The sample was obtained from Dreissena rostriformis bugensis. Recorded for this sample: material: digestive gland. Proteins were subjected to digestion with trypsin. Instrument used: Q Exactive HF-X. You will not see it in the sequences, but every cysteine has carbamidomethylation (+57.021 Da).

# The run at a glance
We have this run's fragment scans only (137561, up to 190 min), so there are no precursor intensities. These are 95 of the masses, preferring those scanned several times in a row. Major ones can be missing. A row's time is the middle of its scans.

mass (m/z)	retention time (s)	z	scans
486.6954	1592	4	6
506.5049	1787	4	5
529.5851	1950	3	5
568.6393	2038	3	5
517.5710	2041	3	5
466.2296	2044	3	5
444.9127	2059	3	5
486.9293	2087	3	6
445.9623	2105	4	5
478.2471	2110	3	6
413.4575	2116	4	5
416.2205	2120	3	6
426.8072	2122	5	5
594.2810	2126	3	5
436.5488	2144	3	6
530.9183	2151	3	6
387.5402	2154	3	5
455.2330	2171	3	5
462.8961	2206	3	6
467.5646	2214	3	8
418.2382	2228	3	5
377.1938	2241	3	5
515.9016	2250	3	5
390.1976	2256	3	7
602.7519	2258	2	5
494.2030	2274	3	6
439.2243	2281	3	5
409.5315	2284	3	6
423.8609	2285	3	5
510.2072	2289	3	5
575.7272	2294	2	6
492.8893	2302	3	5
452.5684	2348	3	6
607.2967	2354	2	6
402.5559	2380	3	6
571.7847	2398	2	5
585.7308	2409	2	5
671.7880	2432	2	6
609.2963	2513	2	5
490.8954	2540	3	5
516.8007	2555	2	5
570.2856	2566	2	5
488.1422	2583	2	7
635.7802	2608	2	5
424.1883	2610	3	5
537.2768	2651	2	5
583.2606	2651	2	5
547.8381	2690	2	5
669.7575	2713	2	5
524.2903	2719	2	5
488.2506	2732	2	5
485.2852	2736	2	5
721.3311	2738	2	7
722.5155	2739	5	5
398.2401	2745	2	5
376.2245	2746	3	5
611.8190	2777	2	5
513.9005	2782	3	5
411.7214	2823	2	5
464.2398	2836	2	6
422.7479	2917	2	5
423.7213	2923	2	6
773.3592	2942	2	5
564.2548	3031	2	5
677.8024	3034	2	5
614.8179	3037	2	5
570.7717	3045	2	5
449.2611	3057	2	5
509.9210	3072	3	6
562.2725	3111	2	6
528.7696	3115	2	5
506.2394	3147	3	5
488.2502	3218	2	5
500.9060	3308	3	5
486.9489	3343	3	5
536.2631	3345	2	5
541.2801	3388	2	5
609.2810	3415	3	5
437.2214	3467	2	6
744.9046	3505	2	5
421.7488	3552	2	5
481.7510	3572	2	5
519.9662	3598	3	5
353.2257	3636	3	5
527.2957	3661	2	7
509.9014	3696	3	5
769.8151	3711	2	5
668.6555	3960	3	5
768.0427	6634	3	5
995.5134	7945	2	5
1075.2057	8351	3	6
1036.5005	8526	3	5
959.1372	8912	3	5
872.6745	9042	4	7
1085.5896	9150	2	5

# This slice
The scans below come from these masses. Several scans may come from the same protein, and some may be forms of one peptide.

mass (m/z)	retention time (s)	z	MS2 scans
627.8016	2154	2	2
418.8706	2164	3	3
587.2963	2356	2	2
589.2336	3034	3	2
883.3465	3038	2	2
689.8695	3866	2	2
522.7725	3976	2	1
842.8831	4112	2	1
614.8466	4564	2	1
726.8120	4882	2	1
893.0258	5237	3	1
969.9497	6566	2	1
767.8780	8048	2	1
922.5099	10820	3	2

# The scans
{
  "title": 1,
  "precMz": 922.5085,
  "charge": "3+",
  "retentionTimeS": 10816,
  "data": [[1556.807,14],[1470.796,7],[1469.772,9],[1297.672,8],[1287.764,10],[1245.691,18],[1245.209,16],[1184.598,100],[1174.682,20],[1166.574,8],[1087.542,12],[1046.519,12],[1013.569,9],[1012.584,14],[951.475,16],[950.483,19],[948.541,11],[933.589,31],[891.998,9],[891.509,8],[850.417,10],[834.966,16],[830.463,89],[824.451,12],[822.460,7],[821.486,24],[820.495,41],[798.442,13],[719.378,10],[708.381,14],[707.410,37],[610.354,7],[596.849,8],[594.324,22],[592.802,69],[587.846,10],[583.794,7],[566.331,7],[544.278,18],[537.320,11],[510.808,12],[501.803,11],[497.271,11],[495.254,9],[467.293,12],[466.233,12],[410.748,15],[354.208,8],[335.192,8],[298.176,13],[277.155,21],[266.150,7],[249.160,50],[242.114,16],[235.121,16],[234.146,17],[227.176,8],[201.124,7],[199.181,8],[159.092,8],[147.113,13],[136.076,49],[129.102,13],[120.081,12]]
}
Possible identities:
* YLPPATQVILISATLPHEILEMTSK, high
Ions assigned: y10 at 1184.598, y23³⁺ at 830.463, y10²⁺ at 592.802, a2 at 249.160, Y immonium at 136.076, PPATQV internal at 594.324, b2 at 277.155, y8 at 950.483, y9²⁺ at 544.278, y2 at 234.146, PH internal at 235.121, y23²⁺ at 1245.209, y14 at 1556.807, y1 at 147.113, y1-H2O at 129.102, y4 at 466.233, y9 at 1087.542, y17²⁺ at 948.541, PATQV internal at 497.271, PHEILE internal at 719.378, y16²⁺ at 891.998, PPATQ internal at 495.254, y13 at 1469.772, y3-H2O²⁺ at 159.092, y11 at 1297.672, y10-H2O at 1166.574, IL internal at 227.176, y3 at 335.192, IL-CO internal at 199.181, y10-H2O²⁺ at 583.794, PATQVI internal at 610.354, IS internal at 201.124, PPA internal at 266.150

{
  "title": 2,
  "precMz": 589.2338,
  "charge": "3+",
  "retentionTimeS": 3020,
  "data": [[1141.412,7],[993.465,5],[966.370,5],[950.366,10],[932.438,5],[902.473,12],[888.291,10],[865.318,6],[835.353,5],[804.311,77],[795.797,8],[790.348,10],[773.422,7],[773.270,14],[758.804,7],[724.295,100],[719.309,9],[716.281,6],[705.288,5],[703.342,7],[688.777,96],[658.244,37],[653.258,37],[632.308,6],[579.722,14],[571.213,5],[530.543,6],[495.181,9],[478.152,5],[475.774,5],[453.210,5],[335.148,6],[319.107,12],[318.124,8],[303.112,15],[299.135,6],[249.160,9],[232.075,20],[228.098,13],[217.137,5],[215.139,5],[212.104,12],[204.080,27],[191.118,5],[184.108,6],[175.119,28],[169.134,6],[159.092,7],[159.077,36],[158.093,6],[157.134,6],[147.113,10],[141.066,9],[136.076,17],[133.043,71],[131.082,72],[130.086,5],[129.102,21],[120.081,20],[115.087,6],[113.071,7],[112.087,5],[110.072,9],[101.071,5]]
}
Possible identities:
* SACAAFNRDDYCCR, high
Ions assigned: y11²⁺ at 724.295, y10²⁺ at 688.777, y12²⁺ at 804.311, a2 at 131.082, C(cam) immonium at 133.043, y4 at 658.244, y9²⁺ at 653.258, b2 at 159.077, y1 at 175.119, AC-CO internal at 204.080, AC internal at 232.075, F immonium at 120.081, Y immonium at 136.076, ACA internal at 303.112, y8²⁺ at 579.722, y5 at 773.270, b3 at 319.107, y6 at 888.291, b2-H2O at 141.066, y3 at 495.181, y12-NH3²⁺ at 795.797, y2-NH3 at 318.124, y8-NH3 at 1141.412, b12²⁺ at 716.281, y1-NH3 at 158.093, y2 at 335.148, y8-NH3²⁺ at 571.213, R-NH3 immonium at 112.087, y3-NH3 at 478.152

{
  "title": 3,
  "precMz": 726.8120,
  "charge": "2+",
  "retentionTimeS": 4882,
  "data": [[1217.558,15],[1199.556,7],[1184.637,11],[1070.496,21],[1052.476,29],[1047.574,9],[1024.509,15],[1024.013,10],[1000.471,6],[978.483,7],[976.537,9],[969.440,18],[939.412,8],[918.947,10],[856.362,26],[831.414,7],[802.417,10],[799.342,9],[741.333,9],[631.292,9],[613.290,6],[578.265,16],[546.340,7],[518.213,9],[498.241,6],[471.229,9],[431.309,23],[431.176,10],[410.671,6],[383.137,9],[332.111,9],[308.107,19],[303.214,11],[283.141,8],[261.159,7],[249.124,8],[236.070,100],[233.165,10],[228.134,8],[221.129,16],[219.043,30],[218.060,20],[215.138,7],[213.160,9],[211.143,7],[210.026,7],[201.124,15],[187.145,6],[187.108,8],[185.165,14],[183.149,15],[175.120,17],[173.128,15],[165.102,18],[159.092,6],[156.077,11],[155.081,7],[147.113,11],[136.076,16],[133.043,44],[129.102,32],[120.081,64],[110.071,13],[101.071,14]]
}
Possible identities:
* GPGQTHYDITFCG, high
Ions assigned: y2 at 236.070, F immonium at 120.081, C(cam) immonium at 133.043, b10-H2O at 1052.476, b8 at 856.362, b10 at 1070.496, y2-H2O at 218.060, b9 at 969.440, Y immonium at 136.076, b6 at 578.265, b11 at 1217.558, Q immonium at 101.071, H immonium at 110.071, b7 at 741.333, y3 at 383.137, PGQ internal at 283.141, b11-H2O at 1199.556, b2 at 155.081

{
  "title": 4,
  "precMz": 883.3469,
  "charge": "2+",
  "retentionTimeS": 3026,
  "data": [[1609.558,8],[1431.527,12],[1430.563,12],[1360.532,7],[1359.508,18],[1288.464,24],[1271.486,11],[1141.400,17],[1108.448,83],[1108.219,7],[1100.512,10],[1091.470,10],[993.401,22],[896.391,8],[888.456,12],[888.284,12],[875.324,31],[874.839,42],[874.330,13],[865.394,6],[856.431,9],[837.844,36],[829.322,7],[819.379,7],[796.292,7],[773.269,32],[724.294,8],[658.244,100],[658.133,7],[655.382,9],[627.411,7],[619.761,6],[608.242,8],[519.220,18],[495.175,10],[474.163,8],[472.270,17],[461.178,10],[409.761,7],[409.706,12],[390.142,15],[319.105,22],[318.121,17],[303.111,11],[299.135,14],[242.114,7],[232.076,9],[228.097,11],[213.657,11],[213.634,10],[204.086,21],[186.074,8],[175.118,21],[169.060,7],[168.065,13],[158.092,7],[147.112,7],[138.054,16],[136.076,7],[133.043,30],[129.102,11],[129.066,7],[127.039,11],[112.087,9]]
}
Same neutral mass as scan 2, at another charge and at about the same time. Recurring here: that scan's b3, y1, y3, y4, y5, y6 and y11²⁺.
Possible identities:
* SACAAFNRDDYCCR, high
Ions assigned: y4 at 658.244, b10 at 1108.448, precursor-NH3²⁺ at 874.839, y5 at 773.269, C(cam) immonium at 133.043, y9-NH3 at 1288.464, b9 at 993.401, b3 at 319.105, y1 at 175.118, y10-NH3 at 1359.508, y8-NH3 at 1141.400, y2-NH3 at 318.121, b4 at 390.142, precursor-H2O²⁺ at 874.330, y6 at 888.284, y11-NH3 at 1430.563, b12 at 1431.527, b11 at 1271.486, ACA internal at 303.111, b5 at 461.178, y3 at 495.175, R-NH3 immonium at 112.087, AC internal at 232.076, y11²⁺ at 724.294, b6 at 608.242, Y immonium at 136.076, b13²⁺ at 796.292, y1-NH3 at 158.092

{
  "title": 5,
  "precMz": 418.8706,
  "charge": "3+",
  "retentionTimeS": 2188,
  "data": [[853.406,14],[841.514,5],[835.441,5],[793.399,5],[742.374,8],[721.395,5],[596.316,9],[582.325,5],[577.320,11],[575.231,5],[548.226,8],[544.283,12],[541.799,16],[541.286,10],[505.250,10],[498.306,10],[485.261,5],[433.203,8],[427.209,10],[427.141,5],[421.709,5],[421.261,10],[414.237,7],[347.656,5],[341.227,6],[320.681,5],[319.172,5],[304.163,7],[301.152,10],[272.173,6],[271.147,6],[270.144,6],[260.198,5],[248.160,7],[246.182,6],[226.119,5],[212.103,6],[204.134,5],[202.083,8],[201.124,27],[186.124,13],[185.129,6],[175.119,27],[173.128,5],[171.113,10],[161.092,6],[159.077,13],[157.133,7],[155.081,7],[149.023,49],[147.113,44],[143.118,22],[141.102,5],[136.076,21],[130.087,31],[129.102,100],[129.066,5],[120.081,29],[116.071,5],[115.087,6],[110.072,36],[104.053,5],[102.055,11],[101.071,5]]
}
Possible identities:
* TSNVPNHWSGR, fairly high
Ions assigned: H immonium at 110.072, y1 at 175.119, y7 at 853.406, y7²⁺ at 427.209, y4 at 505.250, a2 at 161.092, y3 at 319.172

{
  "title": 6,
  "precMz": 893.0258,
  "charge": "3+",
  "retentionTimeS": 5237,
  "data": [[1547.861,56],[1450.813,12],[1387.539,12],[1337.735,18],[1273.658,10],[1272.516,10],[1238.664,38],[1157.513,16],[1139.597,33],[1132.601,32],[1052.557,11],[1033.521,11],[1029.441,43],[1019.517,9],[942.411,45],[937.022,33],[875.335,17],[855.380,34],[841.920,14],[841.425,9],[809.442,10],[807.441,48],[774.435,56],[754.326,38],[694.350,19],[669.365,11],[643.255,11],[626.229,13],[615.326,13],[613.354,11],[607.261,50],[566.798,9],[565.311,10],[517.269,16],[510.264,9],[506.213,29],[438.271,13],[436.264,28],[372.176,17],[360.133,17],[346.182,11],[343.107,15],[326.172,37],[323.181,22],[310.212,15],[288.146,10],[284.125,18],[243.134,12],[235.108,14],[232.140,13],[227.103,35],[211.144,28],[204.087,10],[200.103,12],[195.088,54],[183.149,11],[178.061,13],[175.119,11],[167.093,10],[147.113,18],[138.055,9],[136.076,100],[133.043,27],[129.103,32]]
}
Possible identities:
* QACPDAYSYAYDDQSSTFTCNGR, high
Ions assigned: Y immonium at 136.076, y5 at 607.261, y8 at 942.411, y9 at 1029.441, y6 at 754.326, y7 at 855.380, y4 at 506.213, C(cam) immonium at 133.043, PDA internal at 284.125, b8-H2O at 875.335, b3 at 360.133, y10 at 1157.513, b3-NH3 at 343.107, b6-NH3 at 626.229, y2 at 232.140, y12 at 1387.539, b2 at 200.103, b6 at 643.255, y3 at 346.182, y1 at 175.119, y11 at 1272.516

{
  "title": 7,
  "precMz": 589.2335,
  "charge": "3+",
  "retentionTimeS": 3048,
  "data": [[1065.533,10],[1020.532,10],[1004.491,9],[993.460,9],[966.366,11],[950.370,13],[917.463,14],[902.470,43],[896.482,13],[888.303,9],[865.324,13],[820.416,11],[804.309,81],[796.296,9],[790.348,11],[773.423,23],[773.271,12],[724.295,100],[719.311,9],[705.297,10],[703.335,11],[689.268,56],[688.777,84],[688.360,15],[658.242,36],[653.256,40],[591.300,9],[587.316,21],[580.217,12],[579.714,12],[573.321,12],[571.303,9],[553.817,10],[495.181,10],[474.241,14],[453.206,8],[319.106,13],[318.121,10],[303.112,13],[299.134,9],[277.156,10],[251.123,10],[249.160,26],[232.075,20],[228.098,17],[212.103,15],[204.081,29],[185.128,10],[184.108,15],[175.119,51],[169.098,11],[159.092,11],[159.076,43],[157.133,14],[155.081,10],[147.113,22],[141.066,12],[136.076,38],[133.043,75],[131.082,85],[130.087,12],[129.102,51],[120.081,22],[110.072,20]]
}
Same neutral mass as scan 4, at another charge and at about the same time. The peaks in common include scan 4's b3, b13²⁺, y1, y3, y4, y5, y6 and y11²⁺.
Possible identities:
* SACAAFNRDDYCCR, high
Ions assigned: y11²⁺ at 724.295, a2 at 131.082, y10²⁺ at 688.777, y12²⁺ at 804.309, C(cam) immonium at 133.043, y1 at 175.119, b2 at 159.076, y9²⁺ at 653.256, Y immonium at 136.076, y4 at 658.242, AC-CO internal at 204.081, F immonium at 120.081, AC internal at 232.075, b3 at 319.106, ACA internal at 303.112, b2-H2O at 141.066, y5 at 773.271, y2-NH3 at 318.121, y3 at 495.181, y6 at 888.303, b13²⁺ at 796.296

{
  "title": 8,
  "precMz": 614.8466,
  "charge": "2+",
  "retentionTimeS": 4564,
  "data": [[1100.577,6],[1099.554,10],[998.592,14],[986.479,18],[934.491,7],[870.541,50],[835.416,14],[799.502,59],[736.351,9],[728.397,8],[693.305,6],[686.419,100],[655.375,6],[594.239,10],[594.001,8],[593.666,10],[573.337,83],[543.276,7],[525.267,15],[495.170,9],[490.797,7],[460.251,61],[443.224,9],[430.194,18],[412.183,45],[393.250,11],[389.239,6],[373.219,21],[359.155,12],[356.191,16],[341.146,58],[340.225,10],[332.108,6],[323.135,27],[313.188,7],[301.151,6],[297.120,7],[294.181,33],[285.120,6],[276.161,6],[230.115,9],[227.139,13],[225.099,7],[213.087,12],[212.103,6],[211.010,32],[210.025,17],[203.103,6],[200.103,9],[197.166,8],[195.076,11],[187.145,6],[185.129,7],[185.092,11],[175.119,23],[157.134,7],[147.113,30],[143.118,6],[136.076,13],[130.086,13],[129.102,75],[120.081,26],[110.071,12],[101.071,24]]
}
Possible identities:
* ETQALILSPTR, high
Ions assigned: y6 at 686.419, y5 at 573.337, y4 at 460.251, y7 at 799.502, b3-H2O at 341.146, y8 at 870.541, b4-H2O at 412.183, Q immonium at 101.071, y1 at 175.119, y3 at 373.219, b4 at 430.194, y3-NH3 at 356.191, b5-H2O at 525.267, y9 at 998.592, b2-H2O at 213.087, b3 at 359.155, SP internal at 185.092, QA internal at 200.103, TQ internal at 230.115, y4-NH3 at 443.224, b5 at 543.276, QAL internal at 313.188, AL-CO internal at 157.134, y9-H2O²⁺ at 490.797, AL internal at 185.129, a2 at 203.103, TQA internal at 301.151, TQ-H2O internal at 212.103

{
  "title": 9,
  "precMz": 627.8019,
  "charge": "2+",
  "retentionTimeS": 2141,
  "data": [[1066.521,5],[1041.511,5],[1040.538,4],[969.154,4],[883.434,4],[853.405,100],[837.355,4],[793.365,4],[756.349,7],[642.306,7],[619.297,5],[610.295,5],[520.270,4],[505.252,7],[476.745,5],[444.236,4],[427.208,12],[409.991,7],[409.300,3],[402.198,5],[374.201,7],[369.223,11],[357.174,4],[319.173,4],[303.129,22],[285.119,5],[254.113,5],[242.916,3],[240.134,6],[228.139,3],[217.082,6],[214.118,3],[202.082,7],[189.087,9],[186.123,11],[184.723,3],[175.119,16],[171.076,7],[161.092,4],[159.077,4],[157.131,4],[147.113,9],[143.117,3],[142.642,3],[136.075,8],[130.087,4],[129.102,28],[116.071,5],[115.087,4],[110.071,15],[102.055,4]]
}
Same neutral mass as scan 5, at another charge. Recurring here: that scan's y1, y3, y4, y7 and y7²⁺.
Possible identities:
* TSNVPNHWSGR, high
Ions assigned: y7 at 853.405, b3 at 303.129, y1 at 175.119, H immonium at 110.071, y7²⁺ at 427.208, NV-CO internal at 186.123, b2 at 189.087, y5 at 642.306, y6 at 756.349, SN internal at 202.082, a4 at 374.201, y4 at 505.252, b2-H2O at 171.076, y9 at 1066.521, b3-H2O at 285.119, y8²⁺ at 476.745, b4 at 402.198, a2 at 161.092, y3 at 319.173, NV internal at 214.118

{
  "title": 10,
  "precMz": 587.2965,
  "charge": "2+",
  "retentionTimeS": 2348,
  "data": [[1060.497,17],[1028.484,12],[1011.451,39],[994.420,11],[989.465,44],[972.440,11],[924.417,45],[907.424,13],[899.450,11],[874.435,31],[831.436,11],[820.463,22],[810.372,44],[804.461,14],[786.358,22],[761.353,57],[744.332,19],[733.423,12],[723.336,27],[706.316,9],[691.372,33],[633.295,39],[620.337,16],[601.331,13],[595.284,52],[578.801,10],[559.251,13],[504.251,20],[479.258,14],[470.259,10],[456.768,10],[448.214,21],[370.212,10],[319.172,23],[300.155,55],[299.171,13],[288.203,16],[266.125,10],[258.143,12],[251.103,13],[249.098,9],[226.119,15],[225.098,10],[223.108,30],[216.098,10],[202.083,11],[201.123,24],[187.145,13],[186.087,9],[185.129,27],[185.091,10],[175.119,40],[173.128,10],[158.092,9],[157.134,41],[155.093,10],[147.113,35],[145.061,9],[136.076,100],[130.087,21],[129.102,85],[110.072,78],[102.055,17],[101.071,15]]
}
Possible identities:
* LADIQENSQR, high
Ions assigned: y6 at 761.353, b3 at 300.155, y8 at 989.465, a2 at 157.134, y1 at 175.119, y5 at 633.295, y7 at 874.435, b2 at 185.129, y4 at 504.251, y6-NH3 at 744.332, E immonium at 102.055, y9 at 1060.497, Q immonium at 101.071, y8-NH3 at 972.440, y1-NH3 at 158.092

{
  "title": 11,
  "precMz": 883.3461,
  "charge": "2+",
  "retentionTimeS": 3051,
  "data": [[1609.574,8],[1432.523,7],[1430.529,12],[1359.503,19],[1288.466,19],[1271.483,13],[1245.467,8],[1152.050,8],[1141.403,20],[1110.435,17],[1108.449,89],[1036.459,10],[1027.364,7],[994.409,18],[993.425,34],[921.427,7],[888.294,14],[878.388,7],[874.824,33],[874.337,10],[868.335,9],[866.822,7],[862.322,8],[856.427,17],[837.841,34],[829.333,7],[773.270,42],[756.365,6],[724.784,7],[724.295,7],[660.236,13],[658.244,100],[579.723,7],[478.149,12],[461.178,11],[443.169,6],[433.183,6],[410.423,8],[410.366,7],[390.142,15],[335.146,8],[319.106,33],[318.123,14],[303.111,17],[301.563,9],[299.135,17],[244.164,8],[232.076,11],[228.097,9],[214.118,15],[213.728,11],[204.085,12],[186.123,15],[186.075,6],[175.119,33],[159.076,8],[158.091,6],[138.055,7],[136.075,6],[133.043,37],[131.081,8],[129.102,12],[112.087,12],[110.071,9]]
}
The same neutral mass as scan 7, at another charge and at about the same time. The peaks in common include scan 7's b2, b3, y1, y4, y5, y6 and y11²⁺.
Possible identities:
* SACAAFNRDDYCCR, high
Ions assigned: y4 at 658.244, b10 at 1108.449, y5 at 773.270, C(cam) immonium at 133.043, b9 at 993.425, precursor-NH3²⁺ at 874.824, b3 at 319.106, y1 at 175.119, y8-NH3 at 1141.403, y10-NH3 at 1359.503, y9-NH3 at 1288.466, ACA internal at 303.111, b4 at 390.142, y2-NH3 at 318.123, y6 at 888.294, R-NH3 immonium at 112.087, y3-NH3 at 478.149, b5 at 461.178, AC internal at 232.076, precursor-H2O²⁺ at 874.337, a2 at 131.081, y2 at 335.146, b2 at 159.076, y7-NH3 at 1027.364, y8²⁺ at 579.723, y11²⁺ at 724.295, b8 at 878.388, Y immonium at 136.075, b5-H2O at 443.169, y1-NH3 at 158.091, a5 at 433.183

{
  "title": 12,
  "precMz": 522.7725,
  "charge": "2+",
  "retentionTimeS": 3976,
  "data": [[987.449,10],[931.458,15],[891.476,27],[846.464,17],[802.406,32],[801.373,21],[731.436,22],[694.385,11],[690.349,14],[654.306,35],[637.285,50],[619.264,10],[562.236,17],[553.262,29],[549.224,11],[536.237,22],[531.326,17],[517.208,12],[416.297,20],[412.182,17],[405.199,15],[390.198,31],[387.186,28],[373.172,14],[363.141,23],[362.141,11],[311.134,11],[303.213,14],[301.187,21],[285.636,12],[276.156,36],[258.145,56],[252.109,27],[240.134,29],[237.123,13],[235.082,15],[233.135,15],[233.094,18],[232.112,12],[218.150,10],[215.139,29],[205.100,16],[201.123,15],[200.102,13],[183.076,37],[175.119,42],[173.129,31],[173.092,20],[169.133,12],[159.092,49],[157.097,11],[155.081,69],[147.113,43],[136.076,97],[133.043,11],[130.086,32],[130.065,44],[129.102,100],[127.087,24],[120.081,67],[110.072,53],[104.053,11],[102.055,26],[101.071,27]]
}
Possible identities:
* LEDCIIGPK, fairly high
Ions assigned: y1-H2O at 129.102, y1 at 147.113, y7 at 802.406, y1-NH3 at 130.086, a2 at 215.139, E immonium at 102.055, b7 at 801.373, y3 at 301.187, y8 at 931.458, C(cam) immonium at 133.043

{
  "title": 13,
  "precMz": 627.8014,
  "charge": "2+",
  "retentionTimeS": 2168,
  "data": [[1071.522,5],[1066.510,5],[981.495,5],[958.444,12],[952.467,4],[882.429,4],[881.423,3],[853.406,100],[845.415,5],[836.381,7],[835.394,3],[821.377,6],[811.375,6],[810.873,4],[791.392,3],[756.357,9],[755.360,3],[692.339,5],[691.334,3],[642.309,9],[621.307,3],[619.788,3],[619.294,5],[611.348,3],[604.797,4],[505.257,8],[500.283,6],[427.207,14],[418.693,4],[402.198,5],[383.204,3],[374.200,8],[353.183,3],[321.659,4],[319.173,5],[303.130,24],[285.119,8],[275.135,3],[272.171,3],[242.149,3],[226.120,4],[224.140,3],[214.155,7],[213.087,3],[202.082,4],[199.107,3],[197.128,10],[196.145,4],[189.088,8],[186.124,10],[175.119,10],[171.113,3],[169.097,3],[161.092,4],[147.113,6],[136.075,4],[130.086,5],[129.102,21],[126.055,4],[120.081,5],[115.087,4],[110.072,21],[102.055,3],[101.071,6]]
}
Same precursor as scan 9 and at about the same time. Recurring here: that scan's y1, y3, y4, y5, y6, y7, y7²⁺ and y9.
Possible identities:
* TSNVPNHWSGR, high
Ions assigned: y7 at 853.406, b3 at 303.130, H immonium at 110.072, y7²⁺ at 427.207, VP internal at 197.128, y1 at 175.119, y6 at 756.357, y5 at 642.309, y4 at 505.257, b3-H2O at 285.119, b2 at 189.088, y7-NH3 at 836.381, b4 at 402.198, precursor-NH3²⁺ at 619.294, y9 at 1066.510, y3 at 319.173, y7-NH3²⁺ at 418.693, SN internal at 202.082, y8 at 952.467, a2 at 161.092, y5²⁺ at 321.659, a3 at 275.135, y7-H2O at 835.394

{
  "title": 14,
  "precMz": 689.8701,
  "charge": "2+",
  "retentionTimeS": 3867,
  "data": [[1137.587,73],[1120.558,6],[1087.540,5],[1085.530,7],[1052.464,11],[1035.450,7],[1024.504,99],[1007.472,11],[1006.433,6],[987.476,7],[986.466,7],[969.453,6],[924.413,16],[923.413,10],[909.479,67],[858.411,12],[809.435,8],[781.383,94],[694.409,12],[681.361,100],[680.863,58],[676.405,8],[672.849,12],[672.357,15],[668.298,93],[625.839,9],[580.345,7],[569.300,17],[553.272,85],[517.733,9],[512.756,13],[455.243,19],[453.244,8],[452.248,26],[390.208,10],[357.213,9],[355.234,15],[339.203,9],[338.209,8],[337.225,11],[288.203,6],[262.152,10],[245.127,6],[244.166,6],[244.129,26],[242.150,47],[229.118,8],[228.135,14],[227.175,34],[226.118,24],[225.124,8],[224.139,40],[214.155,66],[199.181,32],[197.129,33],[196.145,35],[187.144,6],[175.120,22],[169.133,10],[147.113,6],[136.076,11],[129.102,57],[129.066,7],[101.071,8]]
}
Possible identities:
* QLLDFRD(me)SKSR, low
* QLLDFR(me)DSKSR, very low
* QLLDFRDSK(me)SR, very low
Ions assigned for the first candidate: precursor-NH3²⁺ at 681.361, y8 at 1024.504, y9 at 1137.587, y7 at 909.479, a2 at 214.155, precursor-H2O²⁺ at 680.863, b2 at 242.150, b2-H2O at 224.139, b4-H2O at 452.248, y1 at 175.120, y7²⁺ at 455.243, y9²⁺ at 569.300, b3 at 355.234, y8²⁺ at 512.756, b3-H2O at 337.225, y8-NH3 at 1007.472, y2 at 262.152, y10²⁺ at 625.839, b2-NH3 at 225.124, a1 at 101.071, b3-NH3 at 338.209, y9-NH3 at 1120.558

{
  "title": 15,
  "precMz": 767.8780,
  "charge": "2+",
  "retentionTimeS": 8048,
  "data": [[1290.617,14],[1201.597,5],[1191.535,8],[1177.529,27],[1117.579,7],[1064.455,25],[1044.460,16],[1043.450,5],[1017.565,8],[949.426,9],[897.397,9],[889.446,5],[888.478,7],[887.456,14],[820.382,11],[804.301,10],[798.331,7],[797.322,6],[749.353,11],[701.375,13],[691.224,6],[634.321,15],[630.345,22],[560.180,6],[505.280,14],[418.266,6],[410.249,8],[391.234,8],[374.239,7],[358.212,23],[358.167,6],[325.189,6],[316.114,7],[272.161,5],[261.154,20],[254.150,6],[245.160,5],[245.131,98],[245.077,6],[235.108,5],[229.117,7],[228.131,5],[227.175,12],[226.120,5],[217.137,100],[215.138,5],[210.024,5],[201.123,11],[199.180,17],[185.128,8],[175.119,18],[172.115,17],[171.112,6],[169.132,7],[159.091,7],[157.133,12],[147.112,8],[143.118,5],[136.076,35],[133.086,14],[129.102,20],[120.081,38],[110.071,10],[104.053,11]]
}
Possible identities:
* MLILDEADEMLNK, high
Ions assigned: a2 at 217.137, b2 at 245.131, y10 at 1177.529, y9 at 1064.455, b3 at 358.212, y1-H2O at 129.102, y2 at 261.154, LI-CO internal at 199.180, y5 at 634.321, y4 at 505.280, y11 at 1290.617, LI internal at 227.175, y6 at 749.353, y7 at 820.382, LD-CO internal at 201.123, M immonium at 104.053, y8 at 949.426, y1 at 147.112, DEA internal at 316.114, y3 at 374.239, LD internal at 229.117, DE internal at 245.077, LN internal at 228.131

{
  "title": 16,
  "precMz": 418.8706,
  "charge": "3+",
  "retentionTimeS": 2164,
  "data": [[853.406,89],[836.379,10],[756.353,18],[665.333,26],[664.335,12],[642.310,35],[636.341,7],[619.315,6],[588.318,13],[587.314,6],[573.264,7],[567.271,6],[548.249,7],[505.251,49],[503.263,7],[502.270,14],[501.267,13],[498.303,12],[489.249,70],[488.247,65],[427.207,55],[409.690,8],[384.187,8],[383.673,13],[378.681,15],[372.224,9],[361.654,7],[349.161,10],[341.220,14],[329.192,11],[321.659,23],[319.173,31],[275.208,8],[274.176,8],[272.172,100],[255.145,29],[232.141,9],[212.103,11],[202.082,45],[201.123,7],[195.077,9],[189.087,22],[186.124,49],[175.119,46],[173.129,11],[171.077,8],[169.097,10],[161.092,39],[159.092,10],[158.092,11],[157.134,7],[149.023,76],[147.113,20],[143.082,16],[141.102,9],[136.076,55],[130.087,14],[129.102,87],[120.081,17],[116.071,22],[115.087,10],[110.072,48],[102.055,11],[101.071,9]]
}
Same precursor as scan 5 and at about the same time. Shared peaks include scan 5's y1, y3, y4, y7 and y7²⁺.
Possible identities:
* TSNVPNHWSGR, high
Ions assigned: y7 at 853.406, y7²⁺ at 427.207, y4 at 505.251, H immonium at 110.072, y1 at 175.119, a2 at 161.092, y5 at 642.310, y3 at 319.173, y5²⁺ at 321.659, b2 at 189.087, y6 at 756.353, y6²⁺ at 378.681, y1-NH3 at 158.092, W immonium at 159.092, y7-NH3 at 836.379, PNH internal at 349.161, y2 at 232.141, b4-H2O at 384.187, b2-H2O at 171.077

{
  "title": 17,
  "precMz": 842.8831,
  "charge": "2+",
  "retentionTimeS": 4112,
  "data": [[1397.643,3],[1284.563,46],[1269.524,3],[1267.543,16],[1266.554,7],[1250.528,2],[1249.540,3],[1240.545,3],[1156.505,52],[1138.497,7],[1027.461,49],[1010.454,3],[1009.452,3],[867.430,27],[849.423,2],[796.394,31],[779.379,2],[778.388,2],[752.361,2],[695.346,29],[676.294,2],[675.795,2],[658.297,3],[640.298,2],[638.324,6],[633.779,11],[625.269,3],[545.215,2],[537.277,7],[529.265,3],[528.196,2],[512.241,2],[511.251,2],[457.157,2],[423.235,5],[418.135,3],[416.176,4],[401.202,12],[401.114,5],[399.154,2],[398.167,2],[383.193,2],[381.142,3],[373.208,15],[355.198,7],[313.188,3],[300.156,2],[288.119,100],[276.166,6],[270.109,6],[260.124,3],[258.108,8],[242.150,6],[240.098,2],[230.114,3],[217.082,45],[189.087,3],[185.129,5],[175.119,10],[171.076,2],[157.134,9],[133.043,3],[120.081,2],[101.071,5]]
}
Possible identities: not identified

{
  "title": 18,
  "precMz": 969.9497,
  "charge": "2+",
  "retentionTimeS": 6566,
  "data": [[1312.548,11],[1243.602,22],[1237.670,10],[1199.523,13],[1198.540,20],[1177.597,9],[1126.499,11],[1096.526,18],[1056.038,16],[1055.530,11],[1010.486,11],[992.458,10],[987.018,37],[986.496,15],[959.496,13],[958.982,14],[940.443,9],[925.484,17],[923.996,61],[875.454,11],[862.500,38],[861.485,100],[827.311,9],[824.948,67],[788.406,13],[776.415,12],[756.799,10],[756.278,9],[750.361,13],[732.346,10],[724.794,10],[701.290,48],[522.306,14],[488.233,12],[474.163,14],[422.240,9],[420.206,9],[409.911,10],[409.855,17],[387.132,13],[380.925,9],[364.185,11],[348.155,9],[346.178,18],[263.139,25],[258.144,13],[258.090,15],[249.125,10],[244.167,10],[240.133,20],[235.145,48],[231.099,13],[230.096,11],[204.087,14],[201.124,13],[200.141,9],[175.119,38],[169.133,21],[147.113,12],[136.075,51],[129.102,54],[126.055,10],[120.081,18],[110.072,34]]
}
Possible identities: no reliable match

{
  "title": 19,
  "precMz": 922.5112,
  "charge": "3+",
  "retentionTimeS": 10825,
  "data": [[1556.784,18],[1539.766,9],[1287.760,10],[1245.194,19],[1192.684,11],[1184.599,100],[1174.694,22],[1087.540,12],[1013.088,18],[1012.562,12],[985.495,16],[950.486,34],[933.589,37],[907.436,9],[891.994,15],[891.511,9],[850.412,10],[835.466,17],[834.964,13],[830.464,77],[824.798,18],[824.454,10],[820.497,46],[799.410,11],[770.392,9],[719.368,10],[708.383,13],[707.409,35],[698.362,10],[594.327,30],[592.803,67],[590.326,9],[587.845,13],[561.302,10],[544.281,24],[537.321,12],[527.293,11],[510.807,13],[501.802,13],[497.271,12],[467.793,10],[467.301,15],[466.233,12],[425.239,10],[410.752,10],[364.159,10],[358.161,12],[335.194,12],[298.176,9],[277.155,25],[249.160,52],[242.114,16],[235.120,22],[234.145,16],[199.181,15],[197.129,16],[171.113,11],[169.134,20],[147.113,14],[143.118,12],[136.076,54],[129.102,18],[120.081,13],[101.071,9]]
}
The same precursor as scan 1 and at about the same time. Shared peaks include scan 1's y8, y9, y9²⁺, y10, y10²⁺, y16²⁺, y23²⁺ and y23³⁺.
Possible identities:
* YLPPATQVILISATLPHEILEMTSK, fairly high
Ions assigned: y10 at 1184.599, y23³⁺ at 830.464, y10²⁺ at 592.803, Y immonium at 136.076, a2 at 249.160, y8 at 950.486, PPATQV internal at 594.327, b2 at 277.155, y9²⁺ at 544.281, PH internal at 235.120, y23²⁺ at 1245.194, y1-H2O at 129.102, y2 at 234.145, y16²⁺ at 891.994, y1 at 147.113, y3 at 335.194, y9 at 1087.540, y4 at 466.233, PATQV internal at 497.271, PHEILE internal at 719.368, y14-NH3 at 1539.766, Q immonium at 101.071, y14-NH3²⁺ at 770.392

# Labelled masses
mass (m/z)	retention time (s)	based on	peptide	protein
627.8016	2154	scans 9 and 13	TSNVPNHWSGR	Thaumatin-like protein (A0A9D4LE47)
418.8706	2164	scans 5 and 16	TSNVPNHWSGR	Thaumatin-like protein (A0A9D4LE47)
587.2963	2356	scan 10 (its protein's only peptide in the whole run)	LADIQENSQR	SLIT-ROBO Rho GTPase activating protein (A0A9D4MPM5) (rests on one peptide)
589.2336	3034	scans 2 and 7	SACAAFNRDDYCCR	Thaumatin-like protein (A0A9D4LE47)
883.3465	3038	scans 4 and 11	SACAAFNRDDYCCR	Thaumatin-like protein (A0A9D4LE47)
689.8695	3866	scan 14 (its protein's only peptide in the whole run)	QLLDFRD(me)SKSR (site uncertain)	Polypeptide N-acetylgalactosaminyltransferase (A0A9D4EPE8) (rests on one peptide)
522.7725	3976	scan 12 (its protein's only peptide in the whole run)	LEDCIIGPK	Polypeptide N-acetylgalactosaminyltransferase (A0A9D4EPE8) (rests on one peptide)
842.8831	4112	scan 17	unknown	-
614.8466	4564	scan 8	ETQALILSPTR	RNA helicase (A0A9D4R4A0)
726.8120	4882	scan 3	GPGQTHYDITFCG	Thaumatin-like protein (A0A9D4LE47)
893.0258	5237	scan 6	QACPDAYSYAYDDQSSTFTCNGR	Thaumatin-like protein (A0A9D4LE47)
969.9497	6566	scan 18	unknown	-
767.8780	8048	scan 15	MLILDEADEMLNK	RNA helicase (A0A9D4R4A0)
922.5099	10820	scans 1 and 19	YLPPATQVILISATLPHEILEMTSK	RNA helicase (A0A9D4R4A0)

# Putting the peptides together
- Scans 1, 8, 15 and 19: 3 peptides of RNA helicase (DPMN_097109, A0A9D4R4A0, Dreissena polymorpha). These scans cover residues 75-85, 152-164 and 176-200 of its 380 residues.
- Scans 2, 3, 4, 5, 6, 7, 9, 11, 13 and 16: 4 peptides of Thaumatin-like protein (DPMN_098694, A0A9D4LE47, Dreissena polymorpha). These scans cover residues 52-62, 172-185 and 205-240 of its 240 residues.
- Scans 12 and 14: 2 peptides of Polypeptide N-acetylgalactosaminyltransferase (DPMN_160052, A0A9D4EPE8, Dreissena polymorpha). These scans cover residues 47-57 and 559-567 of its 620 residues.